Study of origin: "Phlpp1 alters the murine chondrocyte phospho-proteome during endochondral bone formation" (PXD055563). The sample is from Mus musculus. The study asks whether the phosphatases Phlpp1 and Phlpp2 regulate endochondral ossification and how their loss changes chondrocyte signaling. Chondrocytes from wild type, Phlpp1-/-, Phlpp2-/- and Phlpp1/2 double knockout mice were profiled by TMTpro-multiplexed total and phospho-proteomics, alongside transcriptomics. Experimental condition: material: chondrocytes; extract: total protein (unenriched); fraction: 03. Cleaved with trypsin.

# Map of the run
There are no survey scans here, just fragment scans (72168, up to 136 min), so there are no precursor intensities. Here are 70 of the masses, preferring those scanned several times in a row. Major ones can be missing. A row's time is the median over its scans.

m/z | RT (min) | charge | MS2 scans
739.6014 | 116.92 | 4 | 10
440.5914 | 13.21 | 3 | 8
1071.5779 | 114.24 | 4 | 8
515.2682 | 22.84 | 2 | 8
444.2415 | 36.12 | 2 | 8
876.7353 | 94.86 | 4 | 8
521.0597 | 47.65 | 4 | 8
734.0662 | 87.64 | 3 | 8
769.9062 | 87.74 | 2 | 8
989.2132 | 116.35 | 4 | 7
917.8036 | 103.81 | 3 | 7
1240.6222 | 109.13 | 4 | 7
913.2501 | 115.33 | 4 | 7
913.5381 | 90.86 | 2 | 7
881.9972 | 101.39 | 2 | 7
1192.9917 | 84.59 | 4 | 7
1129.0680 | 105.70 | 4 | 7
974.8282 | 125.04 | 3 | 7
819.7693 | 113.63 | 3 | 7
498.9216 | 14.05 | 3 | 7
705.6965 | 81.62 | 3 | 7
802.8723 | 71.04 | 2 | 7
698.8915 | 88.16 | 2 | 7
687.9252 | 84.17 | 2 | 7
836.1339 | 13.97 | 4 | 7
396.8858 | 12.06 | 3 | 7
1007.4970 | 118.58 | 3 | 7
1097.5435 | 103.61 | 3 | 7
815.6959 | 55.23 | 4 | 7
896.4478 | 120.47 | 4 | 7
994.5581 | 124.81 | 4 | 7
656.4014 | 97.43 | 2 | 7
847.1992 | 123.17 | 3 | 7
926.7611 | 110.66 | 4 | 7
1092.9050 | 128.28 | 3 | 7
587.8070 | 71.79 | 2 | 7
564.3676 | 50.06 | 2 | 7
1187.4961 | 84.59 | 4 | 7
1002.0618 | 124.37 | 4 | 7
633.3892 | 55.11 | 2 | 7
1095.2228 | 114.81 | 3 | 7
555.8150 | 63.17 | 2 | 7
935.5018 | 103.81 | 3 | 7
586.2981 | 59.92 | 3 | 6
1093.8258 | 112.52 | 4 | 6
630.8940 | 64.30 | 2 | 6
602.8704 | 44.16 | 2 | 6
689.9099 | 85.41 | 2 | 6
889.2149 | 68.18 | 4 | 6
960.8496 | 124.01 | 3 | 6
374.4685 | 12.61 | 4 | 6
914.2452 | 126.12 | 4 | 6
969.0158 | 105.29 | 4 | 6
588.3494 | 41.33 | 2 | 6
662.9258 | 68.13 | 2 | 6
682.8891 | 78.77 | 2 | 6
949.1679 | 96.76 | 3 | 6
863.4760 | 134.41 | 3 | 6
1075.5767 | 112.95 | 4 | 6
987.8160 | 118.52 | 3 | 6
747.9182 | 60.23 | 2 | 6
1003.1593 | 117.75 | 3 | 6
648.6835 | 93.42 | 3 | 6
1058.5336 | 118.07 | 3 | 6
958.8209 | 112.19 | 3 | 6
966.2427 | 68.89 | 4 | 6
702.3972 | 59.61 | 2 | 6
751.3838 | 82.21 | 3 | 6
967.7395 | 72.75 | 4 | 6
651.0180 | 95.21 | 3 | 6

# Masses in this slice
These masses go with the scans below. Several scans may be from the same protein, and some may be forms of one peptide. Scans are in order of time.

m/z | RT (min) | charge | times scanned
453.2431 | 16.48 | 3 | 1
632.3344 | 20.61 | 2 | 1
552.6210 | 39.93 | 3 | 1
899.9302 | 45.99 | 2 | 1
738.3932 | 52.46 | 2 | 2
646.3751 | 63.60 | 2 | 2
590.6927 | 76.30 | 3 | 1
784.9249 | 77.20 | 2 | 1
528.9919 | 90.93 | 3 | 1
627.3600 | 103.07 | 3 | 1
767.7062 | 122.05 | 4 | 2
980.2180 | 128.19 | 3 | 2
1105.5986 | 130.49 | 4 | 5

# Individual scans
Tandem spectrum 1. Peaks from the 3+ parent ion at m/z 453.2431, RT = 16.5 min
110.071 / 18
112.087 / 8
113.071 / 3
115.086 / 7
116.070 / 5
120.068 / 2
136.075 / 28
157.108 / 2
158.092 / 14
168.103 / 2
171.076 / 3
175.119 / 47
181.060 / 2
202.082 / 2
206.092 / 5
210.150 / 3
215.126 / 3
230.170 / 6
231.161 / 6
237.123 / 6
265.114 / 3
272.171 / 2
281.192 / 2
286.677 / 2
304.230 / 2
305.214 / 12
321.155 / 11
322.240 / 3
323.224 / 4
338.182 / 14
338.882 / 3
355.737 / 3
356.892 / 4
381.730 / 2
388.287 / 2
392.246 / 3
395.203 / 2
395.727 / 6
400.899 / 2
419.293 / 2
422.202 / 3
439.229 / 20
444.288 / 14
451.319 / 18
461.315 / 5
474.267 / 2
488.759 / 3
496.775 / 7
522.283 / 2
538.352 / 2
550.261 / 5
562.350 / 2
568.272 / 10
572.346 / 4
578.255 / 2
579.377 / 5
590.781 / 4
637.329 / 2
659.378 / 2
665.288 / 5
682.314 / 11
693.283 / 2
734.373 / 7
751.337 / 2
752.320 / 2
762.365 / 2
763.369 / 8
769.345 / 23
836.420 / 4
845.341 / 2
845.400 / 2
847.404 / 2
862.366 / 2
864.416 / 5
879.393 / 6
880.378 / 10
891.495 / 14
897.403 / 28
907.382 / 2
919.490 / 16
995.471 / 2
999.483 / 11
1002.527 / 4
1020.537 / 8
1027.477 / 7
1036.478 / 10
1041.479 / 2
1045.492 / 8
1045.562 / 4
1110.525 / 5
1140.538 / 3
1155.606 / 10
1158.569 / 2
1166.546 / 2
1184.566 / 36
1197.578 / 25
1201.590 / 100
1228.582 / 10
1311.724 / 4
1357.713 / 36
Top hit: (tmtpro)-RQSNETYR (very high)
Assigned peaks: 112.087 -> Imm-R-NH3, 136.075 -> Imm-Y, 157.108 -> y1-H2O, 158.092 -> y1-NH3, 175.119 -> y1, 231.161 -> b1++, 286.677 -> b2-NH3++, 305.214 -> whole tag, 321.155 -> y2-NH3, 338.182 -> y2, 395.727 -> b4++, 422.202 -> y3-NH3, 439.229 -> y3, 461.315 -> b1, 550.261 -> y4-H2O, 568.272 -> y4, 572.346 -> b2-NH3, 659.378 -> b3-NH3, 665.288 -> y5-NH3, 682.314 -> y5, 751.337 -> y6-H2O, 752.320 -> y6-NH3, 769.345 -> y6, 879.393 -> y7-H2O, 880.378 -> y7-NH3, 891.495 -> a5, 897.403 -> y7, 919.490 -> b5, 1002.527 -> b6-H2O, 1020.537 -> b6, 1357.713 -> parent

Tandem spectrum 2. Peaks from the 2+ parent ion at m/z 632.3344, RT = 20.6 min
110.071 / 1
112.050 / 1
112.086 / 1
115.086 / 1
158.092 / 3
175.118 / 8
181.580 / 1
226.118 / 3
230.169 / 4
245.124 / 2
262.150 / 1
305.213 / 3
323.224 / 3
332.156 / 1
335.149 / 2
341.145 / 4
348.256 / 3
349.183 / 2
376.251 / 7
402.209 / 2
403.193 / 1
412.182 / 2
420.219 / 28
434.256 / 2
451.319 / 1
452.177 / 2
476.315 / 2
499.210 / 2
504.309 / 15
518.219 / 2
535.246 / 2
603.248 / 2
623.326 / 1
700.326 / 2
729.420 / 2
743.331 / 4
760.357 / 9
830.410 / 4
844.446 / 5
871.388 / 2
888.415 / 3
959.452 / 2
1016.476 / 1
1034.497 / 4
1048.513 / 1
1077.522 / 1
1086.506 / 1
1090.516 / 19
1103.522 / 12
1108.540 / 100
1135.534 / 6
Top hit: (tmtpro)-AQPQDASSR (very high)
Assigned peaks: 112.086 -> Imm-R-NH3, 158.092 -> y1-NH3, 175.118 -> y1, 245.124 -> y2-NH3, 262.150 -> y2, 305.213 -> whole tag, 332.156 -> y6++, 341.145 -> int(PQD), 348.256 -> a1, 349.183 -> y3, 376.251 -> b1, 402.209 -> y4-H2O, 403.193 -> y4-NH3, 412.182 -> int(PQDA), 420.219 -> y4, 476.315 -> a2, 499.210 -> int(PQDAS), 504.309 -> b2, 518.219 -> y5-NH3, 535.246 -> y5, 623.326 -> parent-H2O++, 729.420 -> b4, 743.331 -> y7-NH3, 760.357 -> y7, 844.446 -> b5, 871.388 -> y8-NH3, 888.415 -> y8

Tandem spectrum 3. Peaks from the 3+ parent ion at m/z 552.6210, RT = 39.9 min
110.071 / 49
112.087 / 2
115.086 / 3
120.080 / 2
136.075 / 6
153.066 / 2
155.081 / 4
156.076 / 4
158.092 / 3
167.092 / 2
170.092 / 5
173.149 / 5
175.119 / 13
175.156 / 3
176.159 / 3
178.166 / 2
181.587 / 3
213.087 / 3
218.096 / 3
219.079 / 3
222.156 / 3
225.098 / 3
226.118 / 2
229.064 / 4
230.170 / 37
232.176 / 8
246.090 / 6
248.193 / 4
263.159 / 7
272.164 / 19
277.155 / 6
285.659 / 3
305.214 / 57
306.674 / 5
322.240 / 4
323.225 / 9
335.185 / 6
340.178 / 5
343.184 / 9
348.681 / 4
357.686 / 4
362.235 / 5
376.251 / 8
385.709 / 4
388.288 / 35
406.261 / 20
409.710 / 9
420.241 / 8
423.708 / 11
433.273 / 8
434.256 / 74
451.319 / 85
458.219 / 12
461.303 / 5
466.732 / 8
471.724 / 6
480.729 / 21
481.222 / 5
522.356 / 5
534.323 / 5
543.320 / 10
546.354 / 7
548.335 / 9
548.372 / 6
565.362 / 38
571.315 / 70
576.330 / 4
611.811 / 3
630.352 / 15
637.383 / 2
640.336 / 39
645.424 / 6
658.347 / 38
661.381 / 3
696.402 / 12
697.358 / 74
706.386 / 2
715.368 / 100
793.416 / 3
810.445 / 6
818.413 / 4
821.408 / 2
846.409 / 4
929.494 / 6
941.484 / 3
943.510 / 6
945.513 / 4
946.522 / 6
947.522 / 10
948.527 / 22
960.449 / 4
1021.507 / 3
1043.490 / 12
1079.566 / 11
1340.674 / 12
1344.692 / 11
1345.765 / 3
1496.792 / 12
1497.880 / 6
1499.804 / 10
Top hit: (tmtpro)-EHSGMNMNK(tmtpro) (very high)
Assigned peaks: 110.071 -> Imm-H, 218.096 -> int(MN-CO), 225.098 -> int(HS), 246.090 -> int(MN), 277.155 -> b2-H2O++, 305.214 -> whole tag, 406.261 -> a1, 423.708 -> b5++, 434.256 -> b1, 451.319 -> y1, 471.724 -> b6-H2O++, 480.729 -> b6++, 543.320 -> a2, 548.335 -> y2-NH3, 565.362 -> y2, 571.315 -> b2, 630.352 -> a3, 640.336 -> b3-H2O, 658.347 -> b3, 696.402 -> y3, 697.358 -> b4-H2O, 715.368 -> b4, 793.416 -> y4-NH3, 810.445 -> y4, 818.413 -> a5, 846.409 -> b5, 941.484 -> y5, 960.449 -> b6

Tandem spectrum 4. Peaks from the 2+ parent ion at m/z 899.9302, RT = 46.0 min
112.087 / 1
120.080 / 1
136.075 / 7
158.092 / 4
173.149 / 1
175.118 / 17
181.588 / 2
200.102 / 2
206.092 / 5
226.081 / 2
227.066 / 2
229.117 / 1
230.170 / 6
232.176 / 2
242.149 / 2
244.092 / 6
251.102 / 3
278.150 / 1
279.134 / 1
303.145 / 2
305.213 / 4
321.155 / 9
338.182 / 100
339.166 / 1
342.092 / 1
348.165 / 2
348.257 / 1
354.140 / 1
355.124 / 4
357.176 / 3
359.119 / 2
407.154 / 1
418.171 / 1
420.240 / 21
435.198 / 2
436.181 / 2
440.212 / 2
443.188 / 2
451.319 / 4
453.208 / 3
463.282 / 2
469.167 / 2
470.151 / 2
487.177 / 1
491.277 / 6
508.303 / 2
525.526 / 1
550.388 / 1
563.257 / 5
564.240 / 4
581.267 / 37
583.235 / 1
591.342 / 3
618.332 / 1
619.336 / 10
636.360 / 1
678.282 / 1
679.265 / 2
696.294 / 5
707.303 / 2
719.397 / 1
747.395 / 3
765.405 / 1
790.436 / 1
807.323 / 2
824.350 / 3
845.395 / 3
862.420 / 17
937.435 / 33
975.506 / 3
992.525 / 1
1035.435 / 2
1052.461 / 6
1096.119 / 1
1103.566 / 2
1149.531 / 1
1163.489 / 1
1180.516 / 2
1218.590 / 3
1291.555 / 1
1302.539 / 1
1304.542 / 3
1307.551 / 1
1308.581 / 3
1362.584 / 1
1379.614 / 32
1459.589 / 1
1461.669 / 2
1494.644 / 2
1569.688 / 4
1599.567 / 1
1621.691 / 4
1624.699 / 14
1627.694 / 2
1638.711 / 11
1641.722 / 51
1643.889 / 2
Top hit: (tmtpro)-DAQQDLQDQDYR (very high)
Assigned peaks: 112.087 -> Imm-R-NH3, 136.075 -> Imm-Y, 158.092 -> y1-NH3, 175.118 -> y1, 200.102 -> int(AQ), 229.117 -> int(DL), 242.149 -> int(LQ), 244.092 -> int(QD), 305.213 -> whole tag, 321.155 -> y2-NH3, 338.182 -> y2, 357.176 -> int(QDL), 359.119 -> int(DQD), 407.154 -> int(QDY), 420.240 -> b1, 435.198 -> y3-H2O, 436.181 -> y3-NH3, 443.188 -> int(AQQD), 453.208 -> y3, 463.282 -> a2, 487.177 -> int(QDQD), 491.277 -> b2, 563.257 -> y4-H2O, 564.240 -> y4-NH3, 581.267 -> y4, 591.342 -> a3, 619.336 -> b3, 678.282 -> y5-H2O, 679.265 -> y5-NH3, 696.294 -> y5, 719.397 -> a4, 747.395 -> b4, 807.323 -> y6-NH3, 824.350 -> y6, 845.395 -> b5-NH3, 862.420 -> b5, 937.435 -> y7, 975.506 -> b6, 1035.435 -> y8-NH3, 1052.461 -> y8, 1103.566 -> b7, 1163.489 -> y9-NH3, 1180.516 -> y9, 1218.590 -> b8, 1291.555 -> y10-NH3, 1308.581 -> y10, 1362.584 -> y11-NH3, 1379.614 -> y11, 1461.669 -> b10

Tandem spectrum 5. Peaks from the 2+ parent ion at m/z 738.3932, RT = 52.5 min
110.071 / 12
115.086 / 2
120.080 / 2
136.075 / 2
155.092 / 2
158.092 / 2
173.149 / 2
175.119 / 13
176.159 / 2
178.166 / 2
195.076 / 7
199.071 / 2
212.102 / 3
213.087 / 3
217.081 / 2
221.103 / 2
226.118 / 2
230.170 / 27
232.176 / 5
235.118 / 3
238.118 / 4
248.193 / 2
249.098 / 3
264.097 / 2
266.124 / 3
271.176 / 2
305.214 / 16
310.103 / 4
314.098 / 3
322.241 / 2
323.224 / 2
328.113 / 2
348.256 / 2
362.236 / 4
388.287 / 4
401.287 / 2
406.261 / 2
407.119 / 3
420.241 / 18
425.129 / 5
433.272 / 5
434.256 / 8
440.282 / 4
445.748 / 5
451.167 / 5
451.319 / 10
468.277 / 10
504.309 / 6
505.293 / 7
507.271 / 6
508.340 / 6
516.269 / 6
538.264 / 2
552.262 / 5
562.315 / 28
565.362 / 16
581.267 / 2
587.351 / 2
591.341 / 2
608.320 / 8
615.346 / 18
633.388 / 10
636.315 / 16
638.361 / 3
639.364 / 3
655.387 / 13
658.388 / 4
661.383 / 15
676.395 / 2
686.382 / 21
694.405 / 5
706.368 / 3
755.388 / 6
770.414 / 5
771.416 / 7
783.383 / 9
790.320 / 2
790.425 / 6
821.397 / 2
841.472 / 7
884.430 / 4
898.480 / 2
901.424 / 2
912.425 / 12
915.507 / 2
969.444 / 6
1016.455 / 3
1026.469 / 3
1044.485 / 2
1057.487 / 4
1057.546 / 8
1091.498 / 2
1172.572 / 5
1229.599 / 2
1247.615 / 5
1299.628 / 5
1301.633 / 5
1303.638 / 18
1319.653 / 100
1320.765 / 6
Top hit: (tmtpro)-GAGTDDH(ox)TLIR (low)
Assigned peaks: 110.071 -> Imm-H, 158.092 -> y1-NH3, 175.119 -> y1, 271.176 -> y2-NH3, 305.214 -> whole tag, 362.236 -> b1, 401.287 -> y3, 433.272 -> b2, 591.341 -> b4, 638.361 -> y5-NH3, 655.387 -> y5, 706.368 -> b5, 770.414 -> y6, 821.397 -> b6, 1057.487 -> b8-H2O

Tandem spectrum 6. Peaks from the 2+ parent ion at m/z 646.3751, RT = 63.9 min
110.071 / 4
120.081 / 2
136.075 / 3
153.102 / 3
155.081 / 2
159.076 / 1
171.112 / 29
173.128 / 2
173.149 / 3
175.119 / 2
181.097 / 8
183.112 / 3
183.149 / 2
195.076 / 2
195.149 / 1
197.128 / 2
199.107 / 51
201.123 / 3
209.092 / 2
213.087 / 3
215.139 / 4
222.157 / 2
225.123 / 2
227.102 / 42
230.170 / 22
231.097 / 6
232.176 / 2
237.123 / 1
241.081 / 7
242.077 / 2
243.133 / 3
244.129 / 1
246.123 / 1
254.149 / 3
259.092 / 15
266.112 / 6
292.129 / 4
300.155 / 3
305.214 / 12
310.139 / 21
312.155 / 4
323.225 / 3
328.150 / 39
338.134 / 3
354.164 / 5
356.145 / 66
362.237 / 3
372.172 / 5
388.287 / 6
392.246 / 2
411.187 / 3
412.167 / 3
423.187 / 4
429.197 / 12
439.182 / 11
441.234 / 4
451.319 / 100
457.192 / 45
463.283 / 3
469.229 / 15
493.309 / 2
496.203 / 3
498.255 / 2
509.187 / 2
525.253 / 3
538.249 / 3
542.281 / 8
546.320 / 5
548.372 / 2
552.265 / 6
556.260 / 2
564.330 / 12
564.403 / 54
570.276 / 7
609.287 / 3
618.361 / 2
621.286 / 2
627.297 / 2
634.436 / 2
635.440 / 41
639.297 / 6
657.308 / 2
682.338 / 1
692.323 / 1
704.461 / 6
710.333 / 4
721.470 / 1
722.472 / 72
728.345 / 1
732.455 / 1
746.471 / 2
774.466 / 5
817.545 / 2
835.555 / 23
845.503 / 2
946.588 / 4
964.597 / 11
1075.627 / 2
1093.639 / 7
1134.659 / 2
Top hit: TPEELSAIK(tmtpro) (very high)
Assigned peaks: 159.076 -> int(SA), 171.112 -> a2, 173.128 -> int(LS-CO), 181.097 -> b2-H2O, 183.112 -> int(LS-H2O), 199.107 -> b2, 201.123 -> int(LS), 209.092 -> int(PE-H2O), 215.139 -> int(EL-CO), 225.123 -> int(EL-H2O), 227.102 -> int(PE), 231.097 -> int(EE-CO), 241.081 -> int(EE-H2O), 243.133 -> int(EL), 259.092 -> int(EE), 300.155 -> a3, 305.214 -> whole tag, 310.139 -> b3-H2O, 328.150 -> b3, 338.134 -> int(PEE-H2O), 356.145 -> int(PEE), 429.197 -> a4, 439.182 -> b4-H2O, 451.319 -> y1, 457.192 -> b4, 469.229 -> int(PEEL), 542.281 -> a5, 552.265 -> b5-H2O, 556.260 -> int(PEELS), 564.403 -> y2, 570.276 -> b5, 627.297 -> int(PEELSA), 635.440 -> y3, 639.297 -> b6-H2O, 657.308 -> b6, 704.461 -> y4-H2O, 710.333 -> b7-H2O, 722.472 -> y4, 728.345 -> b7, 817.545 -> y5-H2O, 835.555 -> y5, 946.588 -> y6-H2O, 964.597 -> y6, 1075.627 -> y7-H2O, 1093.639 -> y7

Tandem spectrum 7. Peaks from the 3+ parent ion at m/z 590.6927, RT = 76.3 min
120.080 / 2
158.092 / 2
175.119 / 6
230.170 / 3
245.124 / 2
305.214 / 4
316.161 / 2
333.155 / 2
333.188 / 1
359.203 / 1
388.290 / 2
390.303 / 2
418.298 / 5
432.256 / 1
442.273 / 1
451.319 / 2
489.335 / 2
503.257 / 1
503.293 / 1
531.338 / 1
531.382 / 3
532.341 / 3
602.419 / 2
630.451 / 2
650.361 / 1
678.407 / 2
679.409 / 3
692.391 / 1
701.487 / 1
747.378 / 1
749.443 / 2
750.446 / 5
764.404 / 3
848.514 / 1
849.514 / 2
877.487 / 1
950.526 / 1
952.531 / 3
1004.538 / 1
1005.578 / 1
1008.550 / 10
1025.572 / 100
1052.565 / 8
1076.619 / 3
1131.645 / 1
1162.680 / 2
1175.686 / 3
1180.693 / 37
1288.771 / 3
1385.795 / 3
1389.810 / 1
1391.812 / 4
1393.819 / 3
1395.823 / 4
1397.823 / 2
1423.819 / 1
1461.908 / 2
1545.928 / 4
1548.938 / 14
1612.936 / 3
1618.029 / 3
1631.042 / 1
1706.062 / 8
Top hit: (tmtpro)-LIVAM(ox)MK(tmtpro)PSR (moderate); else (tmtpro)-LIVAMM(ox)K(tmtpro)PSR (very low)
Assigned peaks, taking the likeliest candidate: 158.092 -> y1-NH3, 175.119 -> y1, 245.124 -> y2-NH3, 305.214 -> whole tag, 359.203 -> y3, 390.303 -> a1, 418.298 -> b1, 531.382 -> b2, 630.451 -> b3, 701.487 -> b4, 1005.578 -> y6-CH4SO, 1076.619 -> y7-CH4SO, 1175.686 -> y8-CH4SO, 1288.771 -> y9-CH4SO
Apparently also in the isolation window: (tmtpro)-LNFAVASR, 2+, precursor 591.35. Ions: 333.188 -> y3, 432.256 -> y4, 503.293 -> y5, 532.341 -> b2, 650.361 -> y6, 679.409 -> b3, 750.446 -> b4, 764.404 -> y7, 849.514 -> b5

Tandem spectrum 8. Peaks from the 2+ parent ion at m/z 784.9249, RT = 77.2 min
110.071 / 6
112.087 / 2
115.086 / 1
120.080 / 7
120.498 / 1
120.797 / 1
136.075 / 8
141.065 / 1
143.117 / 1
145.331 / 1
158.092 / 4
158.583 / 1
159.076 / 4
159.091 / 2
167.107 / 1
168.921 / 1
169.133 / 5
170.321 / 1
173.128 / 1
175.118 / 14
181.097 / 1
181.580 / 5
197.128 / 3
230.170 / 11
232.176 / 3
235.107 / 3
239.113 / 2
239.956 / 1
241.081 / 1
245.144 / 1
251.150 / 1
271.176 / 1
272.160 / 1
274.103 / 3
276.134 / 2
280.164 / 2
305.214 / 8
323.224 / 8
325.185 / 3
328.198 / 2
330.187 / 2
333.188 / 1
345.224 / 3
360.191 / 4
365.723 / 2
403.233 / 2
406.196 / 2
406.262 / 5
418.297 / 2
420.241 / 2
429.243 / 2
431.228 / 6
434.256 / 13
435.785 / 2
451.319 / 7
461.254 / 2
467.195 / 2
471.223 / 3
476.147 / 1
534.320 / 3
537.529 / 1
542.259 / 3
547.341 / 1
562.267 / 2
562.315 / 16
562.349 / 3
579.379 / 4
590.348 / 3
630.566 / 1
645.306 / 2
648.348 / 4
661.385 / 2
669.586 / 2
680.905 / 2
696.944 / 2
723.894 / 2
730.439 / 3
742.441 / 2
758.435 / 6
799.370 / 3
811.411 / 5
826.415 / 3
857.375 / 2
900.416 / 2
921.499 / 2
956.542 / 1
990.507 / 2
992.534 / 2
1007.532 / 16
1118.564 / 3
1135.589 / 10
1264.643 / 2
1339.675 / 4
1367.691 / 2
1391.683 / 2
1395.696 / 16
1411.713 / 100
Top hit: (tmtpro)-EQPVYAMTGLR (very high)
Assigned peaks: 112.087 -> Imm-R-NH3, 136.075 -> Imm-Y, 158.092 -> y1-NH3, 175.118 -> y1, 271.176 -> y2-NH3, 272.160 -> int(TGL), 305.214 -> whole tag, 325.185 -> int(QPV), 328.198 -> y3-NH3, 345.224 -> y3, 360.191 -> int(PVY), 406.262 -> a1, 429.243 -> y4-NH3, 431.228 -> int(PVYA), 434.256 -> b1, 467.195 -> int(YAMT), 534.320 -> a2, 562.267 -> int(PVYAM), 562.315 -> b2, 648.348 -> y6, 730.439 -> a4, 758.435 -> b4, 811.411 -> y7, 921.499 -> b5, 990.507 -> y9-NH3, 992.534 -> b6, 1007.532 -> y9, 1118.564 -> y10-NH3, 1135.589 -> y10

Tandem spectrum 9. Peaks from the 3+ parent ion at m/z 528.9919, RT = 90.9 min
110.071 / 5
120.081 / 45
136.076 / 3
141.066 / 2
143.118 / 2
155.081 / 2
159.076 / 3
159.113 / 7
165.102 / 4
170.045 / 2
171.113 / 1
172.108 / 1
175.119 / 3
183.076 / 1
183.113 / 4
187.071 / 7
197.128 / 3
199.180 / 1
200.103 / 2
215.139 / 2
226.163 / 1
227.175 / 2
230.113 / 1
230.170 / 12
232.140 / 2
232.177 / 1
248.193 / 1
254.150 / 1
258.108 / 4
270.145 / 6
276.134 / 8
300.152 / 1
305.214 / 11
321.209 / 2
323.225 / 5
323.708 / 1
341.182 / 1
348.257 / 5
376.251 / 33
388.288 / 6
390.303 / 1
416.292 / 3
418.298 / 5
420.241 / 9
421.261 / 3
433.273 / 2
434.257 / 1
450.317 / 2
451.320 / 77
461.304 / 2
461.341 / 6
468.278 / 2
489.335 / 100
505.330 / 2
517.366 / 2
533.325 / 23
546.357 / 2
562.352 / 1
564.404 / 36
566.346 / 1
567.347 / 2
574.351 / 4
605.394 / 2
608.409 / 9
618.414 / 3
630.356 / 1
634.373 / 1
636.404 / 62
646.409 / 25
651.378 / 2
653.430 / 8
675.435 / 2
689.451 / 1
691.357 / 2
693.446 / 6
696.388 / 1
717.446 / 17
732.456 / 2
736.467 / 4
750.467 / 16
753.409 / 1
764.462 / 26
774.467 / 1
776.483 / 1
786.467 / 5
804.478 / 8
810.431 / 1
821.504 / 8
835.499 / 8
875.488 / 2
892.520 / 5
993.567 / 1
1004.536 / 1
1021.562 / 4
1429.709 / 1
Top hit: (tmtpro)-ALFQAGELK(tmtpro) (very high)
Assigned peaks: 120.081 -> Imm-F, 159.076 -> int(GE-CO), 172.108 -> int(QA-CO), 187.071 -> int(GE), 200.103 -> int(QA), 226.163 -> y1++, 258.108 -> int(AGE), 276.134 -> int(FQ), 300.152 -> int(GEL), 305.214 -> whole tag, 348.257 -> a1, 376.251 -> b1, 451.320 -> y1, 461.341 -> a2, 489.335 -> b2, 564.404 -> y2, 608.409 -> a3, 636.404 -> b3, 675.435 -> y3-H2O, 693.446 -> y3, 732.456 -> y4-H2O, 736.467 -> a4, 750.467 -> y4, 764.462 -> b4, 804.478 -> y5-NH3, 821.504 -> y5, 835.499 -> b5, 875.488 -> b6-NH3, 892.520 -> b6, 993.567 -> a7, 1004.536 -> b7-NH3, 1021.562 -> b7

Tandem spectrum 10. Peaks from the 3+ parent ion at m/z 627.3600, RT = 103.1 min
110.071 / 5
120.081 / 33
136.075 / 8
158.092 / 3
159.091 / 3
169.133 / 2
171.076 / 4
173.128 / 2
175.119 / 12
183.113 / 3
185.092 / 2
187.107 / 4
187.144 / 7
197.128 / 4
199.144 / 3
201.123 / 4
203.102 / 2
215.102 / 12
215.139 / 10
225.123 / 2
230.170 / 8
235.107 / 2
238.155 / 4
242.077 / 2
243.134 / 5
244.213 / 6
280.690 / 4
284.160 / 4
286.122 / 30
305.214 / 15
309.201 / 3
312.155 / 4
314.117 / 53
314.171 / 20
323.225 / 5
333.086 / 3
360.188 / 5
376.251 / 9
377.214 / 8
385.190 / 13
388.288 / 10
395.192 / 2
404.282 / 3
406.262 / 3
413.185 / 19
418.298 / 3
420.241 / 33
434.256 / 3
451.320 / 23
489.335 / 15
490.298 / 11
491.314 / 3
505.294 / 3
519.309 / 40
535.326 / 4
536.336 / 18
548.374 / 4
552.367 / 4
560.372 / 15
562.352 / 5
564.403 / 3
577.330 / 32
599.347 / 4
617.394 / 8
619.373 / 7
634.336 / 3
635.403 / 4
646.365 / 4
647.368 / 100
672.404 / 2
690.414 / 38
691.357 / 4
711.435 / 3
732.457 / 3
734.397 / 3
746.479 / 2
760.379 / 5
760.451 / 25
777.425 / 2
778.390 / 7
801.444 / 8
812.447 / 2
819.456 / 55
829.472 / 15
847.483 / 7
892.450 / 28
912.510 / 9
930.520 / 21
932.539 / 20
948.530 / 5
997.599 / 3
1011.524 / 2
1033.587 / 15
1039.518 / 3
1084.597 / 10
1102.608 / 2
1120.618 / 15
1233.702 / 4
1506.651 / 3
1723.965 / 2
Top hit: (tmtpro)-DVQLSTIELSITTR (very high)
Assigned peaks: 158.092 -> y1-NH3, 173.128 -> int(LS-CO), 175.119 -> y1, 183.113 -> int(LS-H2O), 185.092 -> int(TT-H2O), 187.144 -> int(TI-CO), 197.128 -> int(TI-H2O), 201.123 -> int(LS), 203.102 -> int(TT), 215.139 -> int(TI), 225.123 -> int(IE-H2O), 243.134 -> int(IE), 305.214 -> whole tag, 360.188 -> y3-NH3, 377.214 -> y3, 420.241 -> b1, 490.298 -> y4, 491.314 -> a2, 519.309 -> b2, 577.330 -> y5, 619.373 -> a3, 647.368 -> b3, 672.404 -> y6-H2O, 690.414 -> y6, 732.457 -> a4, 760.451 -> b4, 801.444 -> y7-H2O, 819.456 -> y7, 829.472 -> b5-H2O, 847.483 -> b5, 930.520 -> b6-H2O, 932.539 -> y8, 948.530 -> b6, 1033.587 -> y9, 1102.608 -> y10-H2O, 1120.618 -> y10, 1233.702 -> y11

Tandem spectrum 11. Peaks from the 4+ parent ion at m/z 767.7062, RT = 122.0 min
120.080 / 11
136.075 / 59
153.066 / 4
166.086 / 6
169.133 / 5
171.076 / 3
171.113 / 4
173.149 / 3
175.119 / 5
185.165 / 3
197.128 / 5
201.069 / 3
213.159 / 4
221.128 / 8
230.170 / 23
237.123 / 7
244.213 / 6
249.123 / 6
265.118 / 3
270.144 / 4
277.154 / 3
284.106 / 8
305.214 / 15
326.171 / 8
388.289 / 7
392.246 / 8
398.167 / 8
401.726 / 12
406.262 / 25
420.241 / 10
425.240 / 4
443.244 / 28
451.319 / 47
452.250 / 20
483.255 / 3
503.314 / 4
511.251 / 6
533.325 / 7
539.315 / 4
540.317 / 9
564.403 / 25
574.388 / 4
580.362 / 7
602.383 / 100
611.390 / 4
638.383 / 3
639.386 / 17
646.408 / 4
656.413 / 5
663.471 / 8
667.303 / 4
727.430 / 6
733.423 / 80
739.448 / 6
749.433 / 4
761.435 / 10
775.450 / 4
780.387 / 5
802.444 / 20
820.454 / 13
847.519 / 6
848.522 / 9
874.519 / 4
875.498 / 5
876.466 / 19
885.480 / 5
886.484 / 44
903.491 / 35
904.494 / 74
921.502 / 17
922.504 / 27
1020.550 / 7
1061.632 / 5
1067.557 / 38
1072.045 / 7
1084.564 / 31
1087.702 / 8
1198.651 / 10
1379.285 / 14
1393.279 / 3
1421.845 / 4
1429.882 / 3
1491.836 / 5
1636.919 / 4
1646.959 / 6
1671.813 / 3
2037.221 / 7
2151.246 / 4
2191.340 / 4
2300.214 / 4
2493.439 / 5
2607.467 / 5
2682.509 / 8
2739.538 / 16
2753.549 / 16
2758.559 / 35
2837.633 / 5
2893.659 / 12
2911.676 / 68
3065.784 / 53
Top hit: no peptide assigned

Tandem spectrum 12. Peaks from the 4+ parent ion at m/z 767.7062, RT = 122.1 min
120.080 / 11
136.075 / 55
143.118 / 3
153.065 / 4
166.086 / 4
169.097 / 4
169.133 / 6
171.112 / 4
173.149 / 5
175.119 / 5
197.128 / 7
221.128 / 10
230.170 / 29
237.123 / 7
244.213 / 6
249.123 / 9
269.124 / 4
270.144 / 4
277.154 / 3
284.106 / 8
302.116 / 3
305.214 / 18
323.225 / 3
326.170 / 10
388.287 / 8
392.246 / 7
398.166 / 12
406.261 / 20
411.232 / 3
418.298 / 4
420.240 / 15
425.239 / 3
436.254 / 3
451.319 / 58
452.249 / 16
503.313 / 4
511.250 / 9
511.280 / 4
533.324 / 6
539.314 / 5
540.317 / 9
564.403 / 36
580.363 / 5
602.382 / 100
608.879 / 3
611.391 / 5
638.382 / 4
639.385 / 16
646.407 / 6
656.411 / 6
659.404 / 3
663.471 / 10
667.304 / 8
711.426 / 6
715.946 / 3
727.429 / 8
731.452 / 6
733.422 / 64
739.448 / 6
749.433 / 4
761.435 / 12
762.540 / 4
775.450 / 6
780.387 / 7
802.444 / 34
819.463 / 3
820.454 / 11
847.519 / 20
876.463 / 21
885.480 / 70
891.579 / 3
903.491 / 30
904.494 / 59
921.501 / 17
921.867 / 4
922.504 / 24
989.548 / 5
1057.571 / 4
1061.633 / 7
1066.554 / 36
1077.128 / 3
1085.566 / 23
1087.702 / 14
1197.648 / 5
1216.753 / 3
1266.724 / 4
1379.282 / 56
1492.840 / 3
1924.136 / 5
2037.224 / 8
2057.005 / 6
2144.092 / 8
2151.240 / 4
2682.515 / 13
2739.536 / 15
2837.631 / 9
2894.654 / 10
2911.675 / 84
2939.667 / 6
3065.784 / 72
Top hit: unidentified

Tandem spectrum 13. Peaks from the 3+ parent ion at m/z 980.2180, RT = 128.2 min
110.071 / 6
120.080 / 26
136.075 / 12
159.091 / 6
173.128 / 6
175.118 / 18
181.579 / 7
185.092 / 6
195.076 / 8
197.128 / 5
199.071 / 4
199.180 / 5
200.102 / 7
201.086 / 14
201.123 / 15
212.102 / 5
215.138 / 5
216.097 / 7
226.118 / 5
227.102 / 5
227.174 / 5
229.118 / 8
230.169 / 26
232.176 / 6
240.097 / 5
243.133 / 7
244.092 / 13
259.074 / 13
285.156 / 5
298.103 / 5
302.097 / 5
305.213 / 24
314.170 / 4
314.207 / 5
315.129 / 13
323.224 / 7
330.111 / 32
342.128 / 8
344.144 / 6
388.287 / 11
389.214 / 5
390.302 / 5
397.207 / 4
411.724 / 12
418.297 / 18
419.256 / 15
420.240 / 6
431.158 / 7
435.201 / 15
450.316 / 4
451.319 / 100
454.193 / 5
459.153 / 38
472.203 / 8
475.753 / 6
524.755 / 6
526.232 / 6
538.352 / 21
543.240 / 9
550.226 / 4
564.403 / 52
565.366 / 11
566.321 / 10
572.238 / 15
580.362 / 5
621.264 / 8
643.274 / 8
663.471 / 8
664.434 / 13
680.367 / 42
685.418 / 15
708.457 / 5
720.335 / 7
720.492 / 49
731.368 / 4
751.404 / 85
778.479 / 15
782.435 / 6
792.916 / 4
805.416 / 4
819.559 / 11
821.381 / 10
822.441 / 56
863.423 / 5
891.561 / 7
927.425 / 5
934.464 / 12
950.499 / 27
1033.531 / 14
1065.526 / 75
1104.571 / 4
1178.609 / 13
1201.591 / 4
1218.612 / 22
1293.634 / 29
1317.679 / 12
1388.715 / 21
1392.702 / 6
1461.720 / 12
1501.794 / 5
Top hit: (tmtpro)-NFNAAQDLDVSLLEGDLVGVIK(tmtpro) (very high)
Assigned peaks: 120.080 -> Imm-F, 173.128 -> int(SL-CO), 199.180 -> int(LL-CO), 200.102 -> int(AQ), 201.123 -> int(SL), 215.138 -> int(LE-CO), 216.097 -> int(QD-CO), 227.174 -> int(LL), 229.118 -> int(DL), 243.133 -> int(LE), 244.092 -> int(QD), 302.097 -> int(EGD), 305.213 -> whole tag, 314.207 -> int(SLL), 315.129 -> int(AQD), 344.144 -> int(DLD), 419.256 -> b1, 451.319 -> y1, 472.203 -> int(QDLD), 564.403 -> y2, 566.321 -> b2, 663.471 -> y3, 680.367 -> b3, 720.492 -> y4, 751.404 -> b4, 805.416 -> b5-NH3, 819.559 -> y5, 822.441 -> b5, 950.499 -> b6, 1065.526 -> b7, 1178.609 -> b8, 1293.634 -> b9, 1392.702 -> b10, 1461.720 -> b11-H2O

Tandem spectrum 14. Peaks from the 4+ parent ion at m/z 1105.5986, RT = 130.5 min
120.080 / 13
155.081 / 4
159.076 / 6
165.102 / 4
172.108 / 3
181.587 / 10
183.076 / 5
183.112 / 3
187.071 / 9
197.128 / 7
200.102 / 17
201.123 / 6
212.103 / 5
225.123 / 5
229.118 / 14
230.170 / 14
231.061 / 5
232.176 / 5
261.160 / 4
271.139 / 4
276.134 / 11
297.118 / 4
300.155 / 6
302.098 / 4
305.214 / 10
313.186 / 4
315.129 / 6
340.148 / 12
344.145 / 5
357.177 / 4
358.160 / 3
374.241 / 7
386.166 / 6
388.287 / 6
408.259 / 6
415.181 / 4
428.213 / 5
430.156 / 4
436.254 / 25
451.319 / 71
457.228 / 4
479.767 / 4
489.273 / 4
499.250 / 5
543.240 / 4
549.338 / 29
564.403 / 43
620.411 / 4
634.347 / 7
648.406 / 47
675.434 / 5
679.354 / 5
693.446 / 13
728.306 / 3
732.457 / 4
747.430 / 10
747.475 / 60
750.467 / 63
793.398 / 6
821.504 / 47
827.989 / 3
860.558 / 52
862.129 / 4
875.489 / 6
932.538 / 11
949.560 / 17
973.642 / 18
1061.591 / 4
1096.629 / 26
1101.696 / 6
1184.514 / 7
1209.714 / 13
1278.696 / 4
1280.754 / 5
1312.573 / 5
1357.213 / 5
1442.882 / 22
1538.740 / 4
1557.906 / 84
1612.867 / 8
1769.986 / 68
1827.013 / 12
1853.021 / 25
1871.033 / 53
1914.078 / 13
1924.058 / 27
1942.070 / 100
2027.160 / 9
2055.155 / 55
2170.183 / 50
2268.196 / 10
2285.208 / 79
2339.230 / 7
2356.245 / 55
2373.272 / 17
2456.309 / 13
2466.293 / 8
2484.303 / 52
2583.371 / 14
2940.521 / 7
Against scan 9, this peptide measures about 2834.41 Da heavier. Recurring here: that scan's y1, y2, y3, y4 and y5.
Top hit: (tmtpro)-MLVVLLQANRDPDTAIDDAQVELDAQALFQAGELK(tmtpro) (very high)
Assigned peaks: 120.080 -> Imm-F, 159.076 -> int(DA-CO), 172.108 -> int(QA-CO), 187.071 -> int(DA), 200.102 -> int(QA), 201.123 -> int(ID-CO), 229.118 -> int(ID), 231.061 -> int(DD), 261.160 -> int(LF), 271.139 -> int(AQA), 276.134 -> int(FQ), 300.155 -> int(AID), 302.098 -> int(DDA), 305.214 -> whole tag, 313.186 -> int(LQA), 315.129 -> int(DAQ), 340.148 -> int(ELD-H2O), 344.145 -> int(IDD), 357.177 -> int(QVE), 358.160 -> int(ELD), 386.166 -> int(DAQA), 408.259 -> a1, 415.181 -> int(AIDD), 428.213 -> int(AQVE), 430.156 -> int(DDAQ), 436.254 -> b1, 451.319 -> y1, 457.228 -> int(VELD), 549.338 -> b2, 564.403 -> y2, 620.411 -> a3, 648.406 -> b3, 675.434 -> y3-H2O, 693.446 -> y3, 732.457 -> y4-H2O, 747.475 -> b4, 750.467 -> y4, 821.504 -> y5, 827.989 -> b12++, 860.558 -> b5, 932.538 -> y6-NH3, 949.560 -> y6, 973.642 -> b6, 1096.629 -> y7, 1101.696 -> b7, 1209.714 -> y8, 1280.754 -> y9, 1442.882 -> b10, 1557.906 -> b11, 1769.986 -> b13, 1853.021 -> b14-H2O, 1871.033 -> b14, 1914.078 -> a15, 1924.058 -> b15-H2O, 1942.070 -> b15, 2027.160 -> a16, 2055.155 -> b16, 2170.183 -> b17, 2268.196 -> b18-NH3, 2285.208 -> b18, 2339.230 -> b19-NH3, 2356.245 -> b19, 2456.309 -> a20, 2466.293 -> b20-H2O, 2484.303 -> b20, 2583.371 -> b21, 2940.521 -> b24

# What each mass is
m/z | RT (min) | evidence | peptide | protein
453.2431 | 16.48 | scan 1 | (tmtpro)-RQSNETYR | Rbm6
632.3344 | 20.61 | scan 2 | (tmtpro)-AQPQDASSR | Agk
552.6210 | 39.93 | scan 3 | (tmtpro)-EHSGMNMNK(tmtpro) | Rbm6
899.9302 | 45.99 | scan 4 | (tmtpro)-DAQQDLQDQDYR | Rbm6
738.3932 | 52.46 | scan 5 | (tmtpro)-GAGTDDH(ox)TLIR (only a guess) | Anxa5, if the peptide is right
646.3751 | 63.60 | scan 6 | TPEELSAIK(tmtpro) | Anxa5
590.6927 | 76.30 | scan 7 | (tmtpro)-LIVAM(ox)MK(tmtpro)PSR (site uncertain) | Anxa5
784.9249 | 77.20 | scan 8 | (tmtpro)-EQPVYAMTGLR | Agk
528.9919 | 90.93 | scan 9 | (tmtpro)-ALFQAGELK(tmtpro) | Anxa5
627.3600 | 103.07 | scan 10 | (tmtpro)-DVQLSTIELSITTR | Agk
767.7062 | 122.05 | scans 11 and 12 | unknown | -
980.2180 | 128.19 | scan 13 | (tmtpro)-NFNAAQDLDVSLLEGDLVGVIK(tmtpro) | Dnmbp
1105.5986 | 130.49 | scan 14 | (tmtpro)-MLVVLLQANRDPDTAIDDAQVELDAQALFQAGELK(tmtpro) | Anxa5

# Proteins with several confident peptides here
- Scans 1, 3 and 4: 3 peptides of RNA binding motif protein 6 (Rbm6, S4R1W5). These scans cover residues 304-312, 435-446 and 1096-1103 of its 1118 residues.
- Scans 2, 8 and 10: 3 peptides of Acylglycerol kinase, mitochondrial (Agk, Q9ESW4). These scans cover residues 200-210, 287-295 and 304-317 of its 421 residues.
- Scans 6, 7, 9 and 14: 4 peptides of Annexin A5 (Anxa5, P48036). These scans cover residues 78-87, 116-124 and 150-184 of its 319 residues. Scan 5 may belong here too.